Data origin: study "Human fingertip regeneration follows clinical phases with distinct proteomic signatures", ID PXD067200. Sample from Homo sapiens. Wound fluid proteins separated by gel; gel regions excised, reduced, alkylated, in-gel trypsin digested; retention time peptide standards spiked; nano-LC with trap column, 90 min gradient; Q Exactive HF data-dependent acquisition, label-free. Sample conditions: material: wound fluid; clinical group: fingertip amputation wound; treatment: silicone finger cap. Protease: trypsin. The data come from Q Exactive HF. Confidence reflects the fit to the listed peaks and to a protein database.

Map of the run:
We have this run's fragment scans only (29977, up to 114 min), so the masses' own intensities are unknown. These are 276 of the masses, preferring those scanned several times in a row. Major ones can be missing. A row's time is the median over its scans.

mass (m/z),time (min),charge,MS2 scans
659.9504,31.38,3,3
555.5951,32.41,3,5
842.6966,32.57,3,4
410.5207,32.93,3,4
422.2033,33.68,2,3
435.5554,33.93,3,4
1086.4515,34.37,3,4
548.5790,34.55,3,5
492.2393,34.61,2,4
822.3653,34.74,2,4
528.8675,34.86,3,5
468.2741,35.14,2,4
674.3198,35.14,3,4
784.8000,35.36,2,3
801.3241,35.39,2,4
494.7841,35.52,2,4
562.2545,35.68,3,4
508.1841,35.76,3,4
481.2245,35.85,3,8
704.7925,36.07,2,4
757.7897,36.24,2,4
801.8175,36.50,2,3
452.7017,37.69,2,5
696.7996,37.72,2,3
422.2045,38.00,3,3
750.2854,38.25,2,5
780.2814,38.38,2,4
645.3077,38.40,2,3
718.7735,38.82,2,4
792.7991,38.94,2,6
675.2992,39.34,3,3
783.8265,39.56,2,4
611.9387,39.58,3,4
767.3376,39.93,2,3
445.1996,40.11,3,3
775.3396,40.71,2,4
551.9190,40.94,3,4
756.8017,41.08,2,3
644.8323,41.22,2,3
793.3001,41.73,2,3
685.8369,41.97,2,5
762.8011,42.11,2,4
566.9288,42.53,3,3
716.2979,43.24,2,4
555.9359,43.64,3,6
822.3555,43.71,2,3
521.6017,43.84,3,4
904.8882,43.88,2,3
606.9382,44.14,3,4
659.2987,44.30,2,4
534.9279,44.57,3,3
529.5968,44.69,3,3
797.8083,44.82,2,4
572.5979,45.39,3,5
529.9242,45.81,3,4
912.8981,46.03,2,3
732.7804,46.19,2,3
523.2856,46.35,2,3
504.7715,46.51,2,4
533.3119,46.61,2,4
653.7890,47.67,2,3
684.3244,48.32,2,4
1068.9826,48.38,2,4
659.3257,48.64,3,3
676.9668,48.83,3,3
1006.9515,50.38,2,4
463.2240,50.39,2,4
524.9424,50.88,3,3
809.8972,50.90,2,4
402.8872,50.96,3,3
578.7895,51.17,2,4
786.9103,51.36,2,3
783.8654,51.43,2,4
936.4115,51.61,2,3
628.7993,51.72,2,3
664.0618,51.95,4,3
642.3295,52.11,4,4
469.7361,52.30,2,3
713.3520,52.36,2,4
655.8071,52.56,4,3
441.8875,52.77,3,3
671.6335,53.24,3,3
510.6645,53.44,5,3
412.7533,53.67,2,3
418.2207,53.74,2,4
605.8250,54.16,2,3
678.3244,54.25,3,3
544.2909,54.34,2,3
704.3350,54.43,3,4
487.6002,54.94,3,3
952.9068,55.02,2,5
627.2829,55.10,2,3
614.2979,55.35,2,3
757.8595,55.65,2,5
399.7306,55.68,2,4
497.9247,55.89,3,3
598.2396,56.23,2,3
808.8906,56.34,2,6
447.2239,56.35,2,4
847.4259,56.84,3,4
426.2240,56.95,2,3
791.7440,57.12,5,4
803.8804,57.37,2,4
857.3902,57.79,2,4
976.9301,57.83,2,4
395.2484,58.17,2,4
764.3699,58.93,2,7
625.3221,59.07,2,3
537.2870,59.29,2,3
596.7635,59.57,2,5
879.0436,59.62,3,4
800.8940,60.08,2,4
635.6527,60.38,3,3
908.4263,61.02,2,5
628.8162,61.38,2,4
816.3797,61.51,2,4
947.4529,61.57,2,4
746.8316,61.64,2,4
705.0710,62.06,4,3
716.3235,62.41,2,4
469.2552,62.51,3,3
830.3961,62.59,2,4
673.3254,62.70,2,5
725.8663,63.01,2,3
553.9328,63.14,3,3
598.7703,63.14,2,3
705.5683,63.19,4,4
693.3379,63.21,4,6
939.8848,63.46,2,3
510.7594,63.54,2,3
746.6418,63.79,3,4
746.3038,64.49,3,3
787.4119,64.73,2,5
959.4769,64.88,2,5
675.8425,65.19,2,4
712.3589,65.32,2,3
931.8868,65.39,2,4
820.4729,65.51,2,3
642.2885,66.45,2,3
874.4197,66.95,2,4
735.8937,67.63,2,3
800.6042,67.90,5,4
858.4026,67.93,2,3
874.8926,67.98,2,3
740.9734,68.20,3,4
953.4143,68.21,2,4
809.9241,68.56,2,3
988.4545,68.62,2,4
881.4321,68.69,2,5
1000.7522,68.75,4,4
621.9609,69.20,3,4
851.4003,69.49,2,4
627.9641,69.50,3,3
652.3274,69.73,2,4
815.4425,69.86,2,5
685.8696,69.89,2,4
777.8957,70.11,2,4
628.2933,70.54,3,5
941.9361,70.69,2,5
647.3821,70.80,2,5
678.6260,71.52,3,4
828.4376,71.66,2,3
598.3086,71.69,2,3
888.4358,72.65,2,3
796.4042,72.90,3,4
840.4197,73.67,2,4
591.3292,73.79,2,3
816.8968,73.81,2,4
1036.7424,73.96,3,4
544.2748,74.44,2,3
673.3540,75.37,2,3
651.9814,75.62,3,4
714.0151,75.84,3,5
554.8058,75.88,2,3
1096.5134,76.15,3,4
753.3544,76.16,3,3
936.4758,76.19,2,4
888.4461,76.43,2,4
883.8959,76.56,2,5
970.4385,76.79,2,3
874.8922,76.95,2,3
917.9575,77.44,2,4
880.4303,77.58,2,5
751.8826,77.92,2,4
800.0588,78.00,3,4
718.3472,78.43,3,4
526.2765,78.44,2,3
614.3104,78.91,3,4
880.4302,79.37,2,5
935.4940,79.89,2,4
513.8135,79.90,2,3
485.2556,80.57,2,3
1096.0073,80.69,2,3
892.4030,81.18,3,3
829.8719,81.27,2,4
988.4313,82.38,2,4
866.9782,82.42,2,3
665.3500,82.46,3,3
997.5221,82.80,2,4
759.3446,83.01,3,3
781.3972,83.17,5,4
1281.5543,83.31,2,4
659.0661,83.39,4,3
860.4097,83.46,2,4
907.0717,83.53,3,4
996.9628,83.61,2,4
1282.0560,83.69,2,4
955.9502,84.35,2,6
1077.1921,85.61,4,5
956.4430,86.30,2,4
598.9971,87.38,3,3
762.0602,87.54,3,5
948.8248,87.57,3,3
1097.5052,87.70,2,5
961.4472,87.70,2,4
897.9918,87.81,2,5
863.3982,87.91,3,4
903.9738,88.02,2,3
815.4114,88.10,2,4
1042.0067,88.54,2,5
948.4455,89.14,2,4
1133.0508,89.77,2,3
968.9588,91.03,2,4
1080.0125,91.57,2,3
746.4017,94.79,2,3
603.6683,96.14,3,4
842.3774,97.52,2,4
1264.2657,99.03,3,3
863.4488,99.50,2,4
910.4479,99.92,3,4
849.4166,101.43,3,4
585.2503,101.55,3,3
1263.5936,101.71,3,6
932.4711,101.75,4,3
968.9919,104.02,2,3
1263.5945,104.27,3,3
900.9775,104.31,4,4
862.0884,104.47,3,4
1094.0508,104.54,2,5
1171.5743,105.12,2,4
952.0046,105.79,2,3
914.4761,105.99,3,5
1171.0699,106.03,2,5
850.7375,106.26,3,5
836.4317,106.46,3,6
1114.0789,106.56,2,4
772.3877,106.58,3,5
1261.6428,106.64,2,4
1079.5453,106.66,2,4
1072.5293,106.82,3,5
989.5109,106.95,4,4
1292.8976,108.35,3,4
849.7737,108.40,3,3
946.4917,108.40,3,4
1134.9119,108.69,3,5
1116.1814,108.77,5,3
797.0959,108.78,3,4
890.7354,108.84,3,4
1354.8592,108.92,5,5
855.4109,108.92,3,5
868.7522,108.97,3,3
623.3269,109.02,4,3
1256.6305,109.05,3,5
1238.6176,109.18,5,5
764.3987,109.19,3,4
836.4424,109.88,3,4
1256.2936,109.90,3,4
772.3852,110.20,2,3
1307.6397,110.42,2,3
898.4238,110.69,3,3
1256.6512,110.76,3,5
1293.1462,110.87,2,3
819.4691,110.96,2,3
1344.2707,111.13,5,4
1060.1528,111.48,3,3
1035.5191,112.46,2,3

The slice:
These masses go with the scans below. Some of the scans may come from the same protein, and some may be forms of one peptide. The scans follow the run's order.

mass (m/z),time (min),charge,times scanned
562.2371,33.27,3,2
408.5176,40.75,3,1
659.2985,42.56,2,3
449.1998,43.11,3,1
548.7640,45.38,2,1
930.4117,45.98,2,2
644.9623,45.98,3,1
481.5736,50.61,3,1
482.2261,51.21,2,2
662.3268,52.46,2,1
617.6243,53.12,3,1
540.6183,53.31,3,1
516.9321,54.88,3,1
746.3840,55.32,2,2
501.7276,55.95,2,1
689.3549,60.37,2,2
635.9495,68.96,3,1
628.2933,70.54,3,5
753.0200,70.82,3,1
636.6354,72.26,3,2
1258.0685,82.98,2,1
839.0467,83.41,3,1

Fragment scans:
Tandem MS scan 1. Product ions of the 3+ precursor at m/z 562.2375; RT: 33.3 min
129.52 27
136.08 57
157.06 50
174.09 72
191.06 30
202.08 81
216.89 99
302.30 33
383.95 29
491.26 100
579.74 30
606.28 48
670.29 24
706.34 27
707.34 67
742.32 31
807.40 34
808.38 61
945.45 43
Proposed peptide: NSGSYAC[Carbamidomethyl]HTTN[Deamidated]SATGR (fairly high)
Peaks accounted for:
491.26: y5
606.28: y6 +N[Deamidated]
707.34: y7 +T
808.38: y8 +T
945.45: y9 +H
670.29: y12^2+ +YAC[Carbamidomethyl]
742.32: y14^2+ +GS
202.08: b2 +NS
174.09: a2
136.08: Y immonium

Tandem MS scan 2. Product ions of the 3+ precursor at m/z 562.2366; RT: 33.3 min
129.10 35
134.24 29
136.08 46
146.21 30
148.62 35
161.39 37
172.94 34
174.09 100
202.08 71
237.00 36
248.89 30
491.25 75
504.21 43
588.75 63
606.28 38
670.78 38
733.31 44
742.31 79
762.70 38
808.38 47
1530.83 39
Same precursor as scan 1 and at about the same time. Recurring here: scan 1's b2, y5, y6, y8 and y14^2+.
Proposed peptide: NSGSYAC[Carbamidomethyl]HTTN[Deamidated]SATGR (fairly high)
Peaks accounted for:
491.25: y5
606.28: y6 +N[Deamidated]
808.38: y8 +TT
588.75: y11^2+ +AC[Carbamidomethyl]H
742.31: y14^2+ +GSY
202.08: b2 +NS
733.31: y14-H2O^2+
174.09: a2
136.08: Y immonium

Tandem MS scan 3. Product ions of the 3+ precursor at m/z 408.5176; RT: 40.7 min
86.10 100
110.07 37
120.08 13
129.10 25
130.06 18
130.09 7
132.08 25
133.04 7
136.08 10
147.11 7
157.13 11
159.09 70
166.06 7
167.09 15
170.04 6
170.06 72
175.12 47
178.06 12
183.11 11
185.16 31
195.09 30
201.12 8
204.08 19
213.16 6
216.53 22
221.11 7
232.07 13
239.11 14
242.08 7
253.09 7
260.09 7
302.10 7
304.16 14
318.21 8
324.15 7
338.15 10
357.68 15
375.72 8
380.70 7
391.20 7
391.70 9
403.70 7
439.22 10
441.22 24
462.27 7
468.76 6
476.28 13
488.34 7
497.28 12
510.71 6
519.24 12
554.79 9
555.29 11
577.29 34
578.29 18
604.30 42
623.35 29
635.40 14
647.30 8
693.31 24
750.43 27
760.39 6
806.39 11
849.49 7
Proposed peptide: WC[Carbamidomethyl]ALS[Formyl]HHER (fairly high)
Peaks accounted for:
175.12: y1 +R
304.16: y2 +E
441.22: y3 +H
221.11: y3^2+
578.29: y4 +H
693.31: y5 +S[Formyl]
806.39: y6 +L
403.70: y6^2+
439.22: y7^2+ +A
519.24: y8^2+ +C[Carbamidomethyl]
338.15: y5-H2O^2+
86.10: L/I immonium
110.07: H immonium
133.04: C(cam) immonium
159.09: W immonium

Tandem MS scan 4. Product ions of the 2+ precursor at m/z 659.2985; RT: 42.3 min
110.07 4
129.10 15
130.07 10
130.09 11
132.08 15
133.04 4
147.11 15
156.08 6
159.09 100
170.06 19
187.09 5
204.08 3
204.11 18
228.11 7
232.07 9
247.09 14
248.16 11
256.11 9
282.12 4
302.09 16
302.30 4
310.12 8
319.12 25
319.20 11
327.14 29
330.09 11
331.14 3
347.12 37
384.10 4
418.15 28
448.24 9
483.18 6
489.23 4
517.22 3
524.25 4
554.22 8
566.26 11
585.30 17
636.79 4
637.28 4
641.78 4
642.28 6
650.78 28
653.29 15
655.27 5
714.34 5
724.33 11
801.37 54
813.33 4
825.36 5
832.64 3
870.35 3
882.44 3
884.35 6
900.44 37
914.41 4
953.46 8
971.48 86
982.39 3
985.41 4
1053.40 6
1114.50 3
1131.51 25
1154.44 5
Proposed peptide: WC[Carbamidomethyl]AVSEHEATK (high)
Peaks accounted for:
147.11: y1 +K
248.16: y2 +T
319.20: y3 +A
448.24: y4 +E
585.30: y5 +H
714.34: y6 +E
801.37: y7 +S
900.44: y8 +V
971.48: y9 +A
1131.51: y10 +C[Carbamidomethyl]
566.26: y10^2+
347.12: b2 +WC[Carbamidomethyl]
418.15: b3 +A
517.22: b4 +V
870.35: b7 +SEH
129.10: y1-H2O
130.09: y1-NH3
953.46: y9-H2O
319.12: a2
489.23: a4
650.78: precursor-NH3^2+
204.08: int. C[Carbamidomethyl]A-CO
232.07: int. C[Carbamidomethyl]A
331.14: int. C[Carbamidomethyl]AV
483.18: int. SEHE
110.07: H immonium
133.04: C(cam) immonium
159.09: W immonium

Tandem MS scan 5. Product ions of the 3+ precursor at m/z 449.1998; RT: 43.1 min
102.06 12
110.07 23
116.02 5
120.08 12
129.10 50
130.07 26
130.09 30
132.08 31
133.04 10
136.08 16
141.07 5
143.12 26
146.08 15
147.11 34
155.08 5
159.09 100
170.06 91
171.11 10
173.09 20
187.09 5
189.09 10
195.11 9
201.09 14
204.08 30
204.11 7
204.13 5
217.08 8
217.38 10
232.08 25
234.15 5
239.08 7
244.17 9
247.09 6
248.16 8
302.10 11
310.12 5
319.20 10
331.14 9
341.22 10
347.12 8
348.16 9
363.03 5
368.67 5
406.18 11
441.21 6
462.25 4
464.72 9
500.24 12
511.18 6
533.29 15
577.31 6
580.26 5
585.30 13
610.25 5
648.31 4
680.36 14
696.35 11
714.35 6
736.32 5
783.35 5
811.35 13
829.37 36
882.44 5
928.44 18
Compared with scan 4, the neutral mass is about 28.00 Da heavier. Shared peaks include scan 4's b2, y1, y2, y3, y5 and y6. Moved by the same mass, divided by the ion's charge: scan 4's y7 to 829.37, y8 to 928.44, y10^2+ to 580.26.
Proposed peptide: WC[Carbamidomethyl]AVS[Formyl]EHEATK (fairly high)
Peaks accounted for:
147.11: y1 +K
248.16: y2 +T
319.20: y3 +A
585.30: y5 +HE
714.35: y6 +E
829.37: y7 +S[Formyl]
928.44: y8 +V
464.72: y8^2+
500.24: y9^2+ +A
580.26: y10^2+ +C[Carbamidomethyl]
347.12: b2 +WC[Carbamidomethyl]
129.10: y1-H2O
130.09: y1-NH3
811.35: y7-H2O
406.18: y7-H2O^2+
331.14: int. C[Carbamidomethyl]AV
511.18: int. S[Formyl]EHE
102.06: E immonium
110.07: H immonium
133.04: C(cam) immonium
159.09: W immonium

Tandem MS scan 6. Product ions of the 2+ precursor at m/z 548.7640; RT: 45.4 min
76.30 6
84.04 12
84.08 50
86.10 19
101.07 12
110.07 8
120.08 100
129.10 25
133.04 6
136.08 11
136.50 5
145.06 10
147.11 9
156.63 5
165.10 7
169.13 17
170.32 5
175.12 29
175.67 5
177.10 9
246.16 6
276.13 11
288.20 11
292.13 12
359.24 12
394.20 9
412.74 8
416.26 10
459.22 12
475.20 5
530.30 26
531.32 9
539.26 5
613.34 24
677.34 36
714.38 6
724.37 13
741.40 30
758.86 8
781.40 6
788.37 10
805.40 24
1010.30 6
Proposed peptide: SGFQM[Oxidation]NQLR (high)
Peaks accounted for:
175.12: y1 +R
288.20: y2 +L
416.26: y3 +Q
530.30: y4 +N
677.34: y5 +M[Oxidation]
805.40: y6 +Q
145.06: b2 +SG
292.13: b3 +F
613.34: y5-CH4SO
741.40: y6-CH4SO
788.37: y6-NH3
276.13: int. FQ
84.04: Q-NH3 immonium
86.10: L/I immonium
101.07: Q immonium
120.08: F immonium

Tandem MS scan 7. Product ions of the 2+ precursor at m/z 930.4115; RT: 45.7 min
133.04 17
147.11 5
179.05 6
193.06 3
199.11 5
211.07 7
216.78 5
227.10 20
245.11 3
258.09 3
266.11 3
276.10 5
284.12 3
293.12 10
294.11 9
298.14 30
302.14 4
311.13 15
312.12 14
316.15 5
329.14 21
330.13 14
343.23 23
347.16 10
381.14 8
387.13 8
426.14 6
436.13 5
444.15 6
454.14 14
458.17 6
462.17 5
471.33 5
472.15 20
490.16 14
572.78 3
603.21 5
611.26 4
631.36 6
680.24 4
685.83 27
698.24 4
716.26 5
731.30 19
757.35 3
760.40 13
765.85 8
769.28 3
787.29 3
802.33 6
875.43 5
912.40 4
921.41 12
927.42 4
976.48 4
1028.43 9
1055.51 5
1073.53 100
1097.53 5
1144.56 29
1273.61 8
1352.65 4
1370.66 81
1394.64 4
Proposed peptide: [Acetyl]-EGTC[Carbamidomethyl]PEAPTDEC[Carbamidomethyl]KPVK (fairly high)
Peaks accounted for:
147.11: y1 +K
343.23: y3 +PV
471.33: y4 +K
631.36: y5 +C[Carbamidomethyl]
760.40: y6 +E
875.43: y7 +D
976.48: y8 +T
1073.53: y9 +P
1144.56: y10 +A
572.78: y10^2+
1273.61: y11 +E
1370.66: y12 +P
685.83: y12^2+
765.85: y13^2+ +C[Carbamidomethyl]
330.13: b3 +[Acetyl]-EGT
490.16: b4 +C[Carbamidomethyl]
716.26: b6 +PE
787.29: b7 +A
1055.51: y9-H2O
1352.65: y12-H2O
211.07: b2-H2O
312.12: b3-H2O
472.15: b4-H2O
698.24: b6-H2O
769.28: b7-H2O
302.14: a3
462.17: a4
921.41: precursor-H2O^2+
199.11: int. PT
227.10: int. PE
258.09: int. C[Carbamidomethyl]P
298.14: int. PEA
387.13: int. C[Carbamidomethyl]PE
458.17: int. C[Carbamidomethyl]PEA
603.21: int. PTDEC[Carbamidomethyl]
611.26: int. PEAPTD
731.30: int. PTDEC[Carbamidomethyl]K
133.04: C(cam) immonium

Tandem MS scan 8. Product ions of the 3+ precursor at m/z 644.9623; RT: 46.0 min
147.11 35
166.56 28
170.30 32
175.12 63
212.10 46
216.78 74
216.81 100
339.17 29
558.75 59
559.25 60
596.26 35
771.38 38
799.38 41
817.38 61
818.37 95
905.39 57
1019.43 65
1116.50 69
Proposed peptide: KDNC[Carbamidomethyl]VTVPNSGQEDVDR (fairly high)
Peaks accounted for:
175.12: y1 +R
818.37: y7
905.39: y8 +S
1019.43: y9 +N
1116.50: y10 +P
558.75: y10^2+
817.38: b7
799.38: b7-H2O
212.10: int. PN
559.25: y10^2+ M+1

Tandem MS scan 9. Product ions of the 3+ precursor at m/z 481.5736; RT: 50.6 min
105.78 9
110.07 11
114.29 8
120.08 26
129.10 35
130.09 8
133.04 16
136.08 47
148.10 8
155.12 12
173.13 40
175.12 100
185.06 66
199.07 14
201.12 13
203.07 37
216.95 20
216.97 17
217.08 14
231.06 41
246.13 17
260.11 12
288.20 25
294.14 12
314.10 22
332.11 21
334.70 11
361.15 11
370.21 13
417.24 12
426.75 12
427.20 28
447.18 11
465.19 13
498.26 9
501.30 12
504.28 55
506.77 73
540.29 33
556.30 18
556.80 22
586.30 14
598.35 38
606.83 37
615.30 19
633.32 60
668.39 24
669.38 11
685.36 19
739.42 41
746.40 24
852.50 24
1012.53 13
Proposed peptide: DDTVC[Carbamidomethyl]LAKLHDR (high)
Peaks accounted for:
175.12: y1 +R
427.20: y3 +HD
540.29: y4 +L
668.39: y5 +K
334.70: y5^2+
739.42: y6 +A
370.21: y6^2+
852.50: y7 +L
426.75: y7^2+
1012.53: y8 +C[Carbamidomethyl]
506.77: y8^2+
556.30: y9^2+ +V
606.83: y10^2+ +T
231.06: b2 +DD
332.11: b3 +T
498.26: y8-NH3^2+
314.10: b3-H2O
203.07: a2
173.13: int. TV-CO
199.07: int. DT-H2O
201.12: int. TV
217.08: int. DT
260.11: int. VC[Carbamidomethyl]
361.15: int. TVC[Carbamidomethyl]
110.07: H immonium
133.04: C(cam) immonium
556.80: y9^2+ M+1

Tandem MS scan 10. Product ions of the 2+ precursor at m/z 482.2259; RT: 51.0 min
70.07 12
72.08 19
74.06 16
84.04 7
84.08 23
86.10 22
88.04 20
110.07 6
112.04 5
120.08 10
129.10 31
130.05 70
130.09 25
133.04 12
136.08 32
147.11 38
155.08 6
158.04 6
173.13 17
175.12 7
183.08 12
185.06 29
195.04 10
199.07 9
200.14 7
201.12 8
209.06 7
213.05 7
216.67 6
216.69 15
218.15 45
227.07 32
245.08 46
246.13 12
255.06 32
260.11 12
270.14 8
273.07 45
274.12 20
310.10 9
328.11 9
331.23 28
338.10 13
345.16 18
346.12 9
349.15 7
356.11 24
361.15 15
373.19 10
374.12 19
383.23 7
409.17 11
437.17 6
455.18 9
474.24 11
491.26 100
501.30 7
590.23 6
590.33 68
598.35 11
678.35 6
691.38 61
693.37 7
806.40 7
Proposed peptide: [Acetyl]-DDTVC[Carbamidomethyl]LAK (fairly high)
Peaks accounted for:
147.11: y1 +K
218.15: y2 +A
331.23: y3 +L
491.26: y4 +C[Carbamidomethyl]
590.33: y5 +V
691.38: y6 +T
806.40: y7 +D
158.04: b1 +[Acetyl]-D
273.07: b2 +D
374.12: b3 +T
129.10: y1-H2O
130.09: y1-NH3
200.14: y2-H2O
201.12: y2-NH3
474.24: y4-NH3
255.06: b2-H2O
356.11: b3-H2O
455.18: b4-H2O
130.05: a1
245.08: a2
346.12: a3
246.13: int. C[Carbamidomethyl]L-CO
260.11: int. VC[Carbamidomethyl]
274.12: int. C[Carbamidomethyl]L
345.16: int. C[Carbamidomethyl]LA
361.15: int. TVC[Carbamidomethyl]
373.19: int. VC[Carbamidomethyl]L
72.08: V immonium
74.06: T immonium
84.08: K-NH3 immonium
86.10: L/I immonium
88.04: D immonium
133.04: C(cam) immonium

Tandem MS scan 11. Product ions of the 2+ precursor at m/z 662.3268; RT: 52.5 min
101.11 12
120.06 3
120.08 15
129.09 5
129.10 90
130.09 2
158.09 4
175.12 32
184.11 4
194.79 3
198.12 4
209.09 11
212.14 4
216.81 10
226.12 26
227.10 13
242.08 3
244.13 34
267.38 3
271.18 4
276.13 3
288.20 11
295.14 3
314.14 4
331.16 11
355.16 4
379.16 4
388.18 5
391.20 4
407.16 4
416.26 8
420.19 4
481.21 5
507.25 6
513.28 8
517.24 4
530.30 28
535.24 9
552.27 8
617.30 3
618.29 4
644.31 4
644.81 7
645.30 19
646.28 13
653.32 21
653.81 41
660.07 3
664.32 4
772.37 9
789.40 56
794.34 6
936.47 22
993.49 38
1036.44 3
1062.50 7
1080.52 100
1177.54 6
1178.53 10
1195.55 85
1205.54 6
Relative to scan 6, the neutral mass is about 227.13 Da heavier. Recurring here: that scan's y1, y2, y3 and y4.
Proposed peptide: KDSGFQMNQLR (high)
Peaks accounted for:
175.12: y1 +R
288.20: y2 +L
416.26: y3 +Q
530.30: y4 +N
789.40: y6 +QM
936.47: y7 +F
993.49: y8 +G
1080.52: y9 +S
1195.55: y10 +D
244.13: b2 +KD
331.16: b3 +S
388.18: b4 +G
794.34: b7 +FQM
1036.44: b9 +NQ
158.09: y1-NH3
271.18: y2-NH3
513.28: y4-NH3
644.31: y5-NH3
772.37: y6-NH3
1177.54: y10-H2O
226.12: b2-H2O
227.10: b2-NH3
314.14: b3-NH3
517.24: b5-H2O
645.30: b6-H2O
646.28: b6-NH3
101.11: a1
653.32: precursor-H2O^2+
653.81: precursor-NH3^2+
276.13: int. FQ
420.19: int. SGFQ
120.08: F immonium

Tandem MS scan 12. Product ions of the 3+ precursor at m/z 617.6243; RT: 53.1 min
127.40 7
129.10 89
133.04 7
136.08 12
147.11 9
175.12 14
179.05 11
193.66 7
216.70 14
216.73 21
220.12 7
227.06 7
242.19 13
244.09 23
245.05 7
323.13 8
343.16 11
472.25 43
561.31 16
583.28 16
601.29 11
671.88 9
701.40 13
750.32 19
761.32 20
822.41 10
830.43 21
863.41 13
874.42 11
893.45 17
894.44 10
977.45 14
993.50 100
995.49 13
Proposed peptide: KLC[Carbamidomethyl]M[Oxidation]GSGLNLC[Carbamidomethyl]EPNNK (high)
Peaks accounted for:
147.11: y1 +K
472.25: y4 +PNN
601.29: y5 +E
761.32: y6 +C[Carbamidomethyl]
874.42: y7 +L
242.19: b2 +KL
750.32: b7
863.41: b8 +L
977.45: b9 +N
129.10: y1-H2O
583.28: y5-H2O
133.04: C(cam) immonium

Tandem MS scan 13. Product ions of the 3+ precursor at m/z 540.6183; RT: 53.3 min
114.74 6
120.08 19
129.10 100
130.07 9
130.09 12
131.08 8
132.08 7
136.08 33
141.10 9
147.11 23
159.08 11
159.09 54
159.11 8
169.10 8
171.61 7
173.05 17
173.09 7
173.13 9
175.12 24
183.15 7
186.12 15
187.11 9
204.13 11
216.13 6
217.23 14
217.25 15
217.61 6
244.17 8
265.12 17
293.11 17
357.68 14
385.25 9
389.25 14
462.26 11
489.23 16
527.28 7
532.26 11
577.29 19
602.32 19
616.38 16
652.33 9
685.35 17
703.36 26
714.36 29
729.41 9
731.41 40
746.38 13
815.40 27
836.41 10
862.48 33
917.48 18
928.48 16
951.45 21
Proposed peptide: KSASDLTWDNLK[Carbamidomethyl]GK (medium)
Peaks accounted for:
147.11: y1 +K
204.13: y2 +G
389.25: y3 +K[Carbamidomethyl]
616.38: y5 +NL
731.41: y6 +D
917.48: y7 +W
746.38: y13^2+
216.13: b2 +KS
489.23: b5 +ASD
602.32: b6 +L
703.36: b7 +T
129.10: y1-H2O
130.09: y1-NH3
186.12: y2-H2O
187.11: y2-NH3
685.35: b7-H2O
159.09: W immonium

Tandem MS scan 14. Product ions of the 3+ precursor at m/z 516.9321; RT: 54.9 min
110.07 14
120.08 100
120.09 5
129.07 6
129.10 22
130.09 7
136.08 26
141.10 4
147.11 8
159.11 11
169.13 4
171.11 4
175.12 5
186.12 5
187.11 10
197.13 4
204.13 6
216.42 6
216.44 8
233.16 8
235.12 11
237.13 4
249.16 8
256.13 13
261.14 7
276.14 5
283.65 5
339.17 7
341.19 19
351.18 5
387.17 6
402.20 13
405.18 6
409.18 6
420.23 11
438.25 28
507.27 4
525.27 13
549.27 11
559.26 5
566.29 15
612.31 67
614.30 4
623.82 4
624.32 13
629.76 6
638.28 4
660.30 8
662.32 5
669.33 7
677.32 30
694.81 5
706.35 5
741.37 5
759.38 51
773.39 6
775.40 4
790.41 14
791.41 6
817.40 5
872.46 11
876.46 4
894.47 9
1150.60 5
Proposed peptide: SK[Carbamidomethyl]EFQLFSSPHGK (low) or [Carbamidomethyl]-SKEFQLFSSPHGK (very low)
Peaks accounted for under the best match:
147.11: y1 +K
204.13: y2 +G
341.19: y3 +H
438.25: y4 +P
525.27: y5 +S
612.31: y6 +S
759.38: y7 +F
872.46: y8 +L
402.20: b3 +SK[Carbamidomethyl]E
549.27: b4 +F
677.32: b5 +Q
339.17: b5^2+
790.41: b6 +L
129.10: y1-H2O
130.09: y1-NH3
186.12: y2-H2O
187.11: y2-NH3
420.23: y4-H2O
507.27: y5-H2O
741.37: y7-H2O
256.13: b2-NH3
660.30: b5-NH3
773.39: b6-NH3
235.12: int. PH
276.14: int. FQ
405.18: int. EFQ
409.18: int. SSPH
110.07: H immonium
120.08: F immonium

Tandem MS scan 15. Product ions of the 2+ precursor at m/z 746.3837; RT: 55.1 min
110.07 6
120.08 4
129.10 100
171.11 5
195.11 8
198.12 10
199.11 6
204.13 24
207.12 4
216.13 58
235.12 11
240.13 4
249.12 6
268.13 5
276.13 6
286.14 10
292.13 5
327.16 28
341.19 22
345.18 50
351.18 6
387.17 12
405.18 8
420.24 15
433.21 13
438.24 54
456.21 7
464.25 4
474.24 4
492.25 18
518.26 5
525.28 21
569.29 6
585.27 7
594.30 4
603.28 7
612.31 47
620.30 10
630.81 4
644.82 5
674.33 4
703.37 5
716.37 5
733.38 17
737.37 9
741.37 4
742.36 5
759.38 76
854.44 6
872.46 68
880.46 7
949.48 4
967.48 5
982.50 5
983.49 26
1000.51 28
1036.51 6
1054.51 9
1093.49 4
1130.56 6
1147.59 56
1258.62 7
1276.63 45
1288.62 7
Proposed peptide: SKEFQLFSSPHGK (high)
Peaks accounted for:
204.13: y2 +GK
341.19: y3 +H
438.24: y4 +P
525.28: y5 +S
612.31: y6 +S
759.38: y7 +F
872.46: y8 +L
1000.51: y9 +Q
1147.59: y10 +F
1276.63: y11 +E
216.13: b2 +SK
345.18: b3 +E
492.25: b4 +F
620.30: b5 +Q
733.38: b6 +L
880.46: b7 +F
967.48: b8 +S
1054.51: b9 +S
1288.62: b11 +PH
644.82: b11^2+
129.10: y1-H2O
420.24: y4-H2O
594.30: y6-H2O
741.37: y7-H2O
742.36: y7-NH3
982.50: y9-H2O
983.49: y9-NH3
1130.56: y10-NH3
1258.62: y11-H2O
198.12: b2-H2O
199.11: b2-NH3
327.16: b3-H2O
603.28: b5-NH3
716.37: b6-NH3
949.48: b8-H2O
1036.51: b9-H2O
464.25: a4
737.37: precursor-H2O^2+
207.12: int. PH-CO
235.12: int. PH
276.13: int. FQ
387.17: int. EFQ-H2O
405.18: int. EFQ
518.26: int. EFQL
110.07: H immonium
120.08: F immonium

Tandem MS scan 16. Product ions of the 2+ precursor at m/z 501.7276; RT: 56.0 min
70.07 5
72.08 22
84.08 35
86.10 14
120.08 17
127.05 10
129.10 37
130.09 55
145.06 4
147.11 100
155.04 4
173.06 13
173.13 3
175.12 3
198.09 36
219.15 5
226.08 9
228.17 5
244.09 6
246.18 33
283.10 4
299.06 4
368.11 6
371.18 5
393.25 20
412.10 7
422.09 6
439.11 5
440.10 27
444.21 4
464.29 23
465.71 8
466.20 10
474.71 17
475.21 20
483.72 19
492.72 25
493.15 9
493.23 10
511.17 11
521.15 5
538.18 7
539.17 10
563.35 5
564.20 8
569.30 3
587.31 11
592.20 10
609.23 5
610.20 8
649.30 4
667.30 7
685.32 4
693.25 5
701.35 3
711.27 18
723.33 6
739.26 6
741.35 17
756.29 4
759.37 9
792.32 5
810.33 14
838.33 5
Proposed peptide: DGAGDVAFVK and an aluminium ion in place of three protons (+23.958 Da), position not fixed by the fragments (fairly high)
Peaks accounted for:
147.11: y1 +K
246.18: y2 +V
393.25: y3 +F
464.29: y4 +A
563.35: y5 +V
759.37: y7 +GD[Cation:Al]
444.21: y9^2+ +GA
173.06: b2 +DG
244.09: b3 +A
440.10: b5 +GD[Cation:Al]
539.17: b6 +V
610.20: b7 +A
129.10: y1-H2O
130.09: y1-NH3
228.17: y2-H2O
685.32: y6-NH3
741.35: y7-H2O
371.18: y7-H2O^2+
155.04: b2-H2O
226.08: b3-H2O
283.10: b4-H2O
422.09: b5-H2O
521.15: b6-H2O
592.20: b7-H2O
739.26: b8-H2O
838.33: b9-H2O
145.06: a2
412.10: a5
511.17: a6
492.72: precursor-H2O^2+
72.08: V immonium
84.08: K-NH3 immonium
120.08: F immonium

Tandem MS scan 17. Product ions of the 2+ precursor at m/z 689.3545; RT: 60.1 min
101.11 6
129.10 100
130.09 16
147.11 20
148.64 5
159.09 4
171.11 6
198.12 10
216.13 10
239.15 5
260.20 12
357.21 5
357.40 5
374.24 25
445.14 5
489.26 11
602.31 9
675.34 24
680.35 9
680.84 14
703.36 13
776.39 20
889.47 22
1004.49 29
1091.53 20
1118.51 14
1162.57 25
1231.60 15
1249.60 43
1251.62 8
Proposed peptide: KSASDLTWDNLK (high)
Peaks accounted for:
147.11: y1 +K
260.20: y2 +L
374.24: y3 +N
489.26: y4 +D
675.34: y5 +W
776.39: y6 +T
889.47: y7 +L
1091.53: y9 +SD
1162.57: y10 +A
1249.60: y11 +S
216.13: b2 +KS
602.31: b6
703.36: b7 +T
1118.51: b10 +WDN
1231.60: b11 +L
129.10: y1-H2O
130.09: y1-NH3
357.21: y3-NH3
198.12: b2-H2O
101.11: a1
680.35: precursor-H2O^2+
680.84: precursor-NH3^2+
159.09: W immonium

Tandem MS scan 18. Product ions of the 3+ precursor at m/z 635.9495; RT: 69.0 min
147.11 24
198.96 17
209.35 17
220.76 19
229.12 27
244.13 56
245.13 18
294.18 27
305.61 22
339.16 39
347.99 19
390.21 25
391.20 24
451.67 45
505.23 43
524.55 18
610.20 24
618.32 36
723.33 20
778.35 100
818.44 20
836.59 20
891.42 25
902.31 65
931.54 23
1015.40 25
Proposed peptide: ADRDQYELLC[Carbamidomethyl]LDNTR and an aluminium ion in place of three protons (+23.958 Da), position not fixed by the fragments (fairly high)
Peaks accounted for:
390.21: y3 +NTR
505.23: y4 +D
618.32: y5 +L
778.35: y6 +C[Carbamidomethyl]
891.42: y7 +L
305.61: b5^2+
902.31: b7 +YE
451.67: b7^2+
1015.40: b8 +L
229.12: int. LD

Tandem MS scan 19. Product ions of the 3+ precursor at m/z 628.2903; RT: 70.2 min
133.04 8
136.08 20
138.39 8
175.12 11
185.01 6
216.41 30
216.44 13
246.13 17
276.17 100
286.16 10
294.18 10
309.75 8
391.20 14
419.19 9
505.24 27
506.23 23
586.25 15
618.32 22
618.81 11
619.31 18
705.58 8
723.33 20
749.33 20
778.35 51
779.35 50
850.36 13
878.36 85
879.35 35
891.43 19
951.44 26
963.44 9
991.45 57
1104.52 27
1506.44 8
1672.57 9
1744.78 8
Proposed peptide: ADRDQYELLC[Carbamidomethyl]LDN[Deamidated]TR (high)
Peaks accounted for:
175.12: y1 +R
276.17: y2 +T
391.20: y3 +N[Deamidated]
506.23: y4 +D
619.31: y5 +L
779.35: y6 +C[Carbamidomethyl]
586.25: b5
749.33: b6 +Y
878.36: b7 +E
991.45: b8 +L
1104.52: b9 +L
133.04: C(cam) immonium
136.08: Y immonium

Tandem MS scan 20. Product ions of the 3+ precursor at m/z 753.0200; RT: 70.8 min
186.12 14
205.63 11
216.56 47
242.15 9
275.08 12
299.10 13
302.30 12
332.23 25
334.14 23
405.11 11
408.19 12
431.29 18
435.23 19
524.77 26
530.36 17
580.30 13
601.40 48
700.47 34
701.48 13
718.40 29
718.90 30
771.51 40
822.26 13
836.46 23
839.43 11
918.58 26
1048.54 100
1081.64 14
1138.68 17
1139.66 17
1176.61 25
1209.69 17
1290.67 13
Proposed peptide: SDNC[Carbamidomethyl]EDTPEAGYFAIAVVK[Carbamyl]K (very low) or SDNC[Carbamidomethyl]EDTPEAGYFAIAVVKK[Carbamyl] (very low)
Peaks accounted for under the best match:
700.47: y6
771.51: y7 +A
918.58: y8 +F
1081.64: y9 +Y
1209.69: y11 +AG
718.40: y13^2+ +PE
822.26: b7
299.10: b3-H2O
405.11: int. C[Carbamidomethyl]ED
718.90: y13^2+ M+1

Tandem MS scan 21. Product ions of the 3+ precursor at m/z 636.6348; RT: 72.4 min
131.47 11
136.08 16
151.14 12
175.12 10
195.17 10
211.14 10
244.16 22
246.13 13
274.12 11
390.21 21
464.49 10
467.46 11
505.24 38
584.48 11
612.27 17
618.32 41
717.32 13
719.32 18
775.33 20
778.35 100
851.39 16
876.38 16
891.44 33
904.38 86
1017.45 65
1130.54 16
Compared with scan 18, this peptide measures about 2.06 Da heavier. Shared peaks include scan 18's y3, y4, y5, y6 and y7. Moved by the same mass: that scan's b7 to 904.38, b8 to 1017.45.
Proposed peptide: [Delta:H(2)C(2)]-ADRDQYELLC[Carbamidomethyl]LDNTR (medium)
Peaks accounted for:
175.12: y1 +R
390.21: y3 +NT
505.24: y4 +D
618.32: y5 +L
778.35: y6 +C[Carbamidomethyl]
891.44: y7 +L
612.27: b5
775.33: b6 +Y
904.38: b7 +E
1017.45: b8 +L
1130.54: b9 +L
876.38: a7
246.13: int. LC[Carbamidomethyl]-CO
274.12: int. LC[Carbamidomethyl]
136.08: Y immonium

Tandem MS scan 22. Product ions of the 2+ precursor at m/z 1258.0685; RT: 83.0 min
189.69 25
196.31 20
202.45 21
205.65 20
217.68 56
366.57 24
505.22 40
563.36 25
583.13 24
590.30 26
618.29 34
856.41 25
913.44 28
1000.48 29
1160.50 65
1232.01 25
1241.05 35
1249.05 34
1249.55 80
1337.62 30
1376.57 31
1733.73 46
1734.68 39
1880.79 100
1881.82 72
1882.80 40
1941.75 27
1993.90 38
Proposed peptide: QQQHLFGSNVTDC[Carbamidomethyl]SGNFC[Carbamidomethyl]LFR (fairly high)
Peaks accounted for:
856.41: y6
913.44: y7 +G
1000.48: y8 +S
1160.50: y9 +C[Carbamidomethyl]
1376.57: y11 +TD
1733.73: y15
1880.79: y16 +F
1993.90: y17 +L
505.22: b4-NH3
618.29: b5-NH3
1337.62: b12-H2O
1249.05: precursor-H2O^2+
1249.55: precursor-NH3^2+

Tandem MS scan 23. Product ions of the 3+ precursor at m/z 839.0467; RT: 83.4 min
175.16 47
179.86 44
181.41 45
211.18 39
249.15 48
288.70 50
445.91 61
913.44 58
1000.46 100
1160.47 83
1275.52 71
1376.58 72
Proposed peptide: QQQHLFGSNVTDC[Carbamidomethyl]SGNFC[Carbamidomethyl]LFR (low)
Peaks accounted for:
913.44: y7
1000.46: y8 +S
1275.52: y10 +DC[Carbamidomethyl]
1376.58: y11 +T

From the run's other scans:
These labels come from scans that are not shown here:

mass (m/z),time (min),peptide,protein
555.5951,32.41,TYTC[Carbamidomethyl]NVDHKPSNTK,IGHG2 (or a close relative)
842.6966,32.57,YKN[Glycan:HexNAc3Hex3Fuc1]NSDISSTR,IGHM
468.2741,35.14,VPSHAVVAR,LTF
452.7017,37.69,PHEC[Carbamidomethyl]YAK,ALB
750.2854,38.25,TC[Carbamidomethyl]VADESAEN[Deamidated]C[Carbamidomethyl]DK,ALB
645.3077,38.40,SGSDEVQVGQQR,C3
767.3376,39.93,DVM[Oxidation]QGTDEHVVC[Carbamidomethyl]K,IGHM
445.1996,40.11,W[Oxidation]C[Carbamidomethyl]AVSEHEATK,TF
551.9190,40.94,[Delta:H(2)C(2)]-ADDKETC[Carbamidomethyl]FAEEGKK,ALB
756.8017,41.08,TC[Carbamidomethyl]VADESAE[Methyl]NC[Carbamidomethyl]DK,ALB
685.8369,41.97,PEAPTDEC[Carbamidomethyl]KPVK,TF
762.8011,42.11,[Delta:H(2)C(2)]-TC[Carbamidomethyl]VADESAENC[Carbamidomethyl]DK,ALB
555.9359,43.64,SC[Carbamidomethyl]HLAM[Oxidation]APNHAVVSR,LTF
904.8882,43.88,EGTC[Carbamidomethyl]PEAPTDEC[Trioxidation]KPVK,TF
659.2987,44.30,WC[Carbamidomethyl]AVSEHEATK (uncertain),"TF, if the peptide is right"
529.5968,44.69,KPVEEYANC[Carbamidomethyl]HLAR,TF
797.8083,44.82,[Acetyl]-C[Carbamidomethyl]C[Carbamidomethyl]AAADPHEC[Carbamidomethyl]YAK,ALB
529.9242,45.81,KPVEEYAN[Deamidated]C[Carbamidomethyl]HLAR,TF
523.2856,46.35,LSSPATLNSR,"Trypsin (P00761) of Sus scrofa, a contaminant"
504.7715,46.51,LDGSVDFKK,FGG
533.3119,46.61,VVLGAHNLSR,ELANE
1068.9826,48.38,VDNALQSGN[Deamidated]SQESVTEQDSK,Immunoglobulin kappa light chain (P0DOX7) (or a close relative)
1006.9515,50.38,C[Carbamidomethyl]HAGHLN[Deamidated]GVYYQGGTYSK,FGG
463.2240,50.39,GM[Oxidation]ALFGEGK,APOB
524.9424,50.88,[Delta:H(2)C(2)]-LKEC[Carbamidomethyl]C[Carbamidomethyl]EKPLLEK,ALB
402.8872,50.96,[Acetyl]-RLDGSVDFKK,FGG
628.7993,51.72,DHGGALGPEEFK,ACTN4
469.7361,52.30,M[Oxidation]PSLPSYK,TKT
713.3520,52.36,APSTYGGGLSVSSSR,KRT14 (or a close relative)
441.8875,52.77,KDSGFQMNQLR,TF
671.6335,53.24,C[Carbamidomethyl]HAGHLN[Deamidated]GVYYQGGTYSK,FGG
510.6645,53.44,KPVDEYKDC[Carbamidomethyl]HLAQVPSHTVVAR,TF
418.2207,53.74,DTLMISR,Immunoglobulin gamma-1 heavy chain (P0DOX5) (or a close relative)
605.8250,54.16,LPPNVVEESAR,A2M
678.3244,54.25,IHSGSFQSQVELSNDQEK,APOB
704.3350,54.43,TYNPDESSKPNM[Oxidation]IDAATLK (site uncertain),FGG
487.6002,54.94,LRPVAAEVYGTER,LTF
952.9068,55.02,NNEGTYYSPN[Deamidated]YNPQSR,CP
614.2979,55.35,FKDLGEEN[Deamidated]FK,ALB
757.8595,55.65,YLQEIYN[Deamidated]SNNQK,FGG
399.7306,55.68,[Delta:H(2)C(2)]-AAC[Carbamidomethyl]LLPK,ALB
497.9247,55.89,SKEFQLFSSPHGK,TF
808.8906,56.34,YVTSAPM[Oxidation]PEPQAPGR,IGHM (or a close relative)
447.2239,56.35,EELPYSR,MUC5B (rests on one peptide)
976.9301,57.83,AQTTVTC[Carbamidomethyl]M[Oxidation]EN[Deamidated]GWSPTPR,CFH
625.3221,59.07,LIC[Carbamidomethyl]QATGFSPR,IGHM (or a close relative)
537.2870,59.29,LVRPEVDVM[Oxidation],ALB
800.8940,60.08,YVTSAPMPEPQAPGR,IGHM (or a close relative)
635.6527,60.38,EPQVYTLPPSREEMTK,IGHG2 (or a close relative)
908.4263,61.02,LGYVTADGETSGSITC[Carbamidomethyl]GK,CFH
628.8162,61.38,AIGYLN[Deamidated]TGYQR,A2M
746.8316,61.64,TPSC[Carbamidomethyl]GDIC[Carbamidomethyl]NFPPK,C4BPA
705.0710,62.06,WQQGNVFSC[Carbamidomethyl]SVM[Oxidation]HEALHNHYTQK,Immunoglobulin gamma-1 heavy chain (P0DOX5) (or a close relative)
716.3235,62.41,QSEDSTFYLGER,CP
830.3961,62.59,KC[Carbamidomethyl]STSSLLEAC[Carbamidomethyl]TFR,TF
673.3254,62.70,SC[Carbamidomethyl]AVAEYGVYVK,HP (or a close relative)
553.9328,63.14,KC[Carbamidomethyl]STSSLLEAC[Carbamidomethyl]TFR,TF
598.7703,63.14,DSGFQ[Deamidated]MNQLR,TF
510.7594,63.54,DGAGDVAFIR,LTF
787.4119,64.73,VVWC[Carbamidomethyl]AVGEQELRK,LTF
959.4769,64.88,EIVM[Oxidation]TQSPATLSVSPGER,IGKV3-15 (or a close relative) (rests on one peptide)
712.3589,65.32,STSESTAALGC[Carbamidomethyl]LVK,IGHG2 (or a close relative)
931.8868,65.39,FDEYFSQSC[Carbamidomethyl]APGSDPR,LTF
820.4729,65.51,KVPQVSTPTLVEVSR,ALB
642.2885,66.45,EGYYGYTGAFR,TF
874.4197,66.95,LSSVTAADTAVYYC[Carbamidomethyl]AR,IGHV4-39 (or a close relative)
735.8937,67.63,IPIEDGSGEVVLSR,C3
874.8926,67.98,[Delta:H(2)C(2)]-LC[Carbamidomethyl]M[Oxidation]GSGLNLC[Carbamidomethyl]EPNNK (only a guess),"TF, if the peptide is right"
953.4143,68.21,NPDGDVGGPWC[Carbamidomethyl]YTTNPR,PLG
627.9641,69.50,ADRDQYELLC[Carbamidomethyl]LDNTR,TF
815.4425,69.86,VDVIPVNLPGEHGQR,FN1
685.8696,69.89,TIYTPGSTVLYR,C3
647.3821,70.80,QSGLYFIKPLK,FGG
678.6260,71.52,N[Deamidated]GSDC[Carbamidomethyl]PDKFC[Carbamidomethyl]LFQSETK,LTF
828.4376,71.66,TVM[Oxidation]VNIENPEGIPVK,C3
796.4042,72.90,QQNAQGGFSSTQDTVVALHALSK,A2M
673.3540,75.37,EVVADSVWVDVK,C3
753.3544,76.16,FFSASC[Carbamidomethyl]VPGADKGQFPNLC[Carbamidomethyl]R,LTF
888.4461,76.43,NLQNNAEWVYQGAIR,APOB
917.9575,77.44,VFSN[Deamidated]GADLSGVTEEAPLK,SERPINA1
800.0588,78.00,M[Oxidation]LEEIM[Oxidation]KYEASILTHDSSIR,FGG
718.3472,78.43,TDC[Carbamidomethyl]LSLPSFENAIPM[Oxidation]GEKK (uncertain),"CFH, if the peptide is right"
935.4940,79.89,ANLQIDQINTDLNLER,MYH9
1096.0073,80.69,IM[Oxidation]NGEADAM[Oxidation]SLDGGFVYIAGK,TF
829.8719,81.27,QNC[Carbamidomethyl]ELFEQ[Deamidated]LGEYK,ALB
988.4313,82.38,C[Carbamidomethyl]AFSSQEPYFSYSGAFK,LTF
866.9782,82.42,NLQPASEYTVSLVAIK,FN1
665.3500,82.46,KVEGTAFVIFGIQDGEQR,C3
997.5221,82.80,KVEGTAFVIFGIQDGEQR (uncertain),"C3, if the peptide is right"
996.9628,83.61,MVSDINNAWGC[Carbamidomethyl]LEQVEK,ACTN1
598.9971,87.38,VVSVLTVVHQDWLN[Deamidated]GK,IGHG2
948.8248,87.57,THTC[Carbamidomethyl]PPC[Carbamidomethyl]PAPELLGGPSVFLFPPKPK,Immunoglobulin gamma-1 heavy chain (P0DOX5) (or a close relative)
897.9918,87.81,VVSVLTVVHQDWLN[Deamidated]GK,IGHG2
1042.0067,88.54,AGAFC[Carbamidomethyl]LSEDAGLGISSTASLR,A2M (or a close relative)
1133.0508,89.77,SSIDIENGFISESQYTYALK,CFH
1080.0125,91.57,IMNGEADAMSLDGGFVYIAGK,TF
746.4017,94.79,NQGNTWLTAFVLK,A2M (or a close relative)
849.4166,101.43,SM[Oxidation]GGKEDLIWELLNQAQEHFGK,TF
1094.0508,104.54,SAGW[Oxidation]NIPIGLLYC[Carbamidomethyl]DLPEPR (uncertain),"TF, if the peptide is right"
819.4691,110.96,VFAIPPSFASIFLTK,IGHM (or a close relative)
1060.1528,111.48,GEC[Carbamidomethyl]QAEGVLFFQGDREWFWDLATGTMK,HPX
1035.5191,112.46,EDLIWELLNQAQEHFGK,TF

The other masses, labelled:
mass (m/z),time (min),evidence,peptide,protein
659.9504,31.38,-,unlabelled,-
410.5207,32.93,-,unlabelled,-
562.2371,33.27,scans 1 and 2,NSGSYAC[Carbamidomethyl]HTTN[Deamidated]SATGR,CEACAM8
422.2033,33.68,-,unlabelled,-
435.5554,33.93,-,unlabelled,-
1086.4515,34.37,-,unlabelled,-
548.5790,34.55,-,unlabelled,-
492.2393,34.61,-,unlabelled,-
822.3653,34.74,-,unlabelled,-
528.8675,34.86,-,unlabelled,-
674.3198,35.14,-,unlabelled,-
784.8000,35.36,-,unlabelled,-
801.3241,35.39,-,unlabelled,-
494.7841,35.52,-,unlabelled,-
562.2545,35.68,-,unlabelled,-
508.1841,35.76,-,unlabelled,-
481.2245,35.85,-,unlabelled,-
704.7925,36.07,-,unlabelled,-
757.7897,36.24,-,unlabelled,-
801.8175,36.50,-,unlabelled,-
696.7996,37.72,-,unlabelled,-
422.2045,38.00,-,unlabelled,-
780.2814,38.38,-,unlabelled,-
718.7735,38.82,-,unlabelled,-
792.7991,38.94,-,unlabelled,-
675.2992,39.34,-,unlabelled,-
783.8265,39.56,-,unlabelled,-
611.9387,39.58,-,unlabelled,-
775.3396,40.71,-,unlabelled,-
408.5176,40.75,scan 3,WC[Carbamidomethyl]ALS[Formyl]HHER,TF
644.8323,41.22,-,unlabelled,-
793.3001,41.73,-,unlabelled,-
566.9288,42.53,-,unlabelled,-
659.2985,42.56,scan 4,WC[Carbamidomethyl]AVSEHEATK,TF
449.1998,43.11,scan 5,WC[Carbamidomethyl]AVS[Formyl]EHEATK,TF
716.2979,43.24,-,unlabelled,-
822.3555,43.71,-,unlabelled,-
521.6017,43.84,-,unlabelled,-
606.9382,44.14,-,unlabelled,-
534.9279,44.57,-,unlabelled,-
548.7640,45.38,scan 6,SGFQM[Oxidation]NQLR,TF
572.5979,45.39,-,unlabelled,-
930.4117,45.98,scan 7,[Acetyl]-EGTC[Carbamidomethyl]PEAPTDEC[Carbamidomethyl]KPVK,TF
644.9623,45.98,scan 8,KDNC[Carbamidomethyl]VTVPNSGQEDVDR,COMP
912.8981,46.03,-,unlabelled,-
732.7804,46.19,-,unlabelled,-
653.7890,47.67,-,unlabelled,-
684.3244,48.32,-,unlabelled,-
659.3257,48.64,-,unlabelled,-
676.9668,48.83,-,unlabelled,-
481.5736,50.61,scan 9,DDTVC[Carbamidomethyl]LAKLHDR,TF
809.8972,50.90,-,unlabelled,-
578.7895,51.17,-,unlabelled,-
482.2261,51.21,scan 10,[Acetyl]-DDTVC[Carbamidomethyl]LAK,TF
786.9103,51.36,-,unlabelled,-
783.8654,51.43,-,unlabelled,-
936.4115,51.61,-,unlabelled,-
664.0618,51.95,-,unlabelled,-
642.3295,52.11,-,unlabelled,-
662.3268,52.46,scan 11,KDSGFQMNQLR,TF
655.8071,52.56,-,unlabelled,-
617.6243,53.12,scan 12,KLC[Carbamidomethyl]M[Oxidation]GSGLNLC[Carbamidomethyl]EPNNK,TF
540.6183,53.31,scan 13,KSASDLTWDNLK[Carbamidomethyl]GK (uncertain),"TF, if the peptide is right"
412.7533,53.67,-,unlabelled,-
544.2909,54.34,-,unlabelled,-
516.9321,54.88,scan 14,SK[Carbamidomethyl]EFQLFSSPHGK (only a guess),"TF, if the peptide is right"
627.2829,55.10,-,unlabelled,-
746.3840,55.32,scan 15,SKEFQLFSSPHGK,TF
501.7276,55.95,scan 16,"DGAGDVAFVK, carrying an aluminium ion in place of three protons (+23.958 Da) at an undetermined site",TF
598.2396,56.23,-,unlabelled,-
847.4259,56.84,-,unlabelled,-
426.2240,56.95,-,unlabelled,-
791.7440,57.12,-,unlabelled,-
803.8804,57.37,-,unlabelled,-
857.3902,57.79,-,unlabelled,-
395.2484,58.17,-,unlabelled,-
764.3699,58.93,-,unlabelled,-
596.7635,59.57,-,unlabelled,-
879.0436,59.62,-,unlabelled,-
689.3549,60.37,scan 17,KSASDLTWDNLK,TF
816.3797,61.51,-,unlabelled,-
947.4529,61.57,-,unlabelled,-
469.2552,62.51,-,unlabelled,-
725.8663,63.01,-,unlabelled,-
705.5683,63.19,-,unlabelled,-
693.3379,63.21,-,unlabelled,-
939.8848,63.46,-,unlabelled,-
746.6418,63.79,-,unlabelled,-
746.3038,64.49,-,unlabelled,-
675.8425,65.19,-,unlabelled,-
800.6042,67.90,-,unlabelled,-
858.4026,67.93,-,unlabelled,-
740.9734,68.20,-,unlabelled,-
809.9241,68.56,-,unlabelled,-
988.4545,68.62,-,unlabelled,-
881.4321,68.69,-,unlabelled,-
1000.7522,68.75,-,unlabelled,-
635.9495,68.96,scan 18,ADRDQYELLC[Carbamidomethyl]LDNTR + an aluminium ion in place of three protons (+23.958 Da) (site open),TF
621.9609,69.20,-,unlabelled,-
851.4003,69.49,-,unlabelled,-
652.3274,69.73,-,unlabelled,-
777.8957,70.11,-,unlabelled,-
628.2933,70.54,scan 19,ADRDQYELLC[Carbamidomethyl]LDN[Deamidated]TR,TF
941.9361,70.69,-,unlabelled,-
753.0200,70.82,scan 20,SDNC[Carbamidomethyl]EDTPEAGYFAIAVVK[Carbamyl]K (only a guess),"TF, if the peptide is right"
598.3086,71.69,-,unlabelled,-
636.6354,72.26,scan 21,[Delta:H(2)C(2)]-ADRDQYELLC[Carbamidomethyl]LDNTR (uncertain),"TF, if the peptide is right"
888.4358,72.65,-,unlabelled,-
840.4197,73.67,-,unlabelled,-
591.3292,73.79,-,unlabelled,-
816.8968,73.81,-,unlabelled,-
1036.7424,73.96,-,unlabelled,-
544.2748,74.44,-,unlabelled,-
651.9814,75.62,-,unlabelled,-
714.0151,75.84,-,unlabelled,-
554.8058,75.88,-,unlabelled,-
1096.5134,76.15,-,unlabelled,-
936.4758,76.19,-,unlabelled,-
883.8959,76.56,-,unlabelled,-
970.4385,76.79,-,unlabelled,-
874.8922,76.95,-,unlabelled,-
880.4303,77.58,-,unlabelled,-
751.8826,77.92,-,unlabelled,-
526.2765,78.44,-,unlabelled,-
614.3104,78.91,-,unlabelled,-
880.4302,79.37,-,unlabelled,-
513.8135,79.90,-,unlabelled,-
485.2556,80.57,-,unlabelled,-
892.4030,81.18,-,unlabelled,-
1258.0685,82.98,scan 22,QQQHLFGSNVTDC[Carbamidomethyl]SGNFC[Carbamidomethyl]LFR,TF
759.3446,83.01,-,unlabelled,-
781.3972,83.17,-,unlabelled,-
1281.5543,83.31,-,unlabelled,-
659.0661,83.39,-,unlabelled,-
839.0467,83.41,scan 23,QQQHLFGSNVTDC[Carbamidomethyl]SGNFC[Carbamidomethyl]LFR (uncertain),"TF, if the peptide is right"
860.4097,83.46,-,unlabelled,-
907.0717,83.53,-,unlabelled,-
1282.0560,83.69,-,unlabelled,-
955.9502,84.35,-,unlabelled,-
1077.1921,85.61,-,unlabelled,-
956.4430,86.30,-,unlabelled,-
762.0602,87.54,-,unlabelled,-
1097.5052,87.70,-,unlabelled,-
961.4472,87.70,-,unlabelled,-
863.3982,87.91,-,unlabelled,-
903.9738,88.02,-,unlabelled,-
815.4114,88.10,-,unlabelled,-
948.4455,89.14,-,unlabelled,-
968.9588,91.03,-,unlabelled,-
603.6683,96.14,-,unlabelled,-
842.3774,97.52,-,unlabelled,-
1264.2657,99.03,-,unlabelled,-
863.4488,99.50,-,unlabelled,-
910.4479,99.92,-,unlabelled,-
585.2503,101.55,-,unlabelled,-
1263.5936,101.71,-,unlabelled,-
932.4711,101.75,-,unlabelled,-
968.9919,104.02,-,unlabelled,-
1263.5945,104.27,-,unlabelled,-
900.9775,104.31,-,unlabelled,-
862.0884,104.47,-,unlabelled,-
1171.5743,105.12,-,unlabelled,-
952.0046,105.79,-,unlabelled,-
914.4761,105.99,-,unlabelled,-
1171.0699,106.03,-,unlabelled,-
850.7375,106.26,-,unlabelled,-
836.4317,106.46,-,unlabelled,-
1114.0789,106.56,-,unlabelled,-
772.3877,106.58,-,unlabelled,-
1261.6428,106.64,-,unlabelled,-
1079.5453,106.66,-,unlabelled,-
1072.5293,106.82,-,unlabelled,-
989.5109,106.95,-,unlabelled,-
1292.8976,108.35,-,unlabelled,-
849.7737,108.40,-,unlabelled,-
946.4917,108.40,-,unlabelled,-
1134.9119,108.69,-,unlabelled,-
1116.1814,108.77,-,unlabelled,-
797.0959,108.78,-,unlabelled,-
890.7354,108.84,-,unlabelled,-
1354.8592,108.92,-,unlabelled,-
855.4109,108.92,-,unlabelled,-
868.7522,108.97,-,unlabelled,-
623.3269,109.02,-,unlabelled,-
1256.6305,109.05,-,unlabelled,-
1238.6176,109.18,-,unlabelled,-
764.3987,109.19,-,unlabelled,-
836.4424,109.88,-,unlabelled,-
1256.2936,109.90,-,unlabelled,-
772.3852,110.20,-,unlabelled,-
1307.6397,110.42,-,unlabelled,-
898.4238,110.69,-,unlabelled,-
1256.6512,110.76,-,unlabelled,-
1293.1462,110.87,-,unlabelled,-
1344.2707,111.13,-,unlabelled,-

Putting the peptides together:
- Scans 3, 4, 5, 6, 7, 9, 10, 11, 12, 15, 16, 17, 18, 19 and 22: 13 peptides of Serotransferrin (TF, P02787). These scans cover residues 27-37, 122-132, 216-225, 237-251, 298-310, 347-371, 453-464, 515-530, 622-642 and 652-663 of its 698 residues. Scans 13, 14, 20, 21 and 23 may belong here too.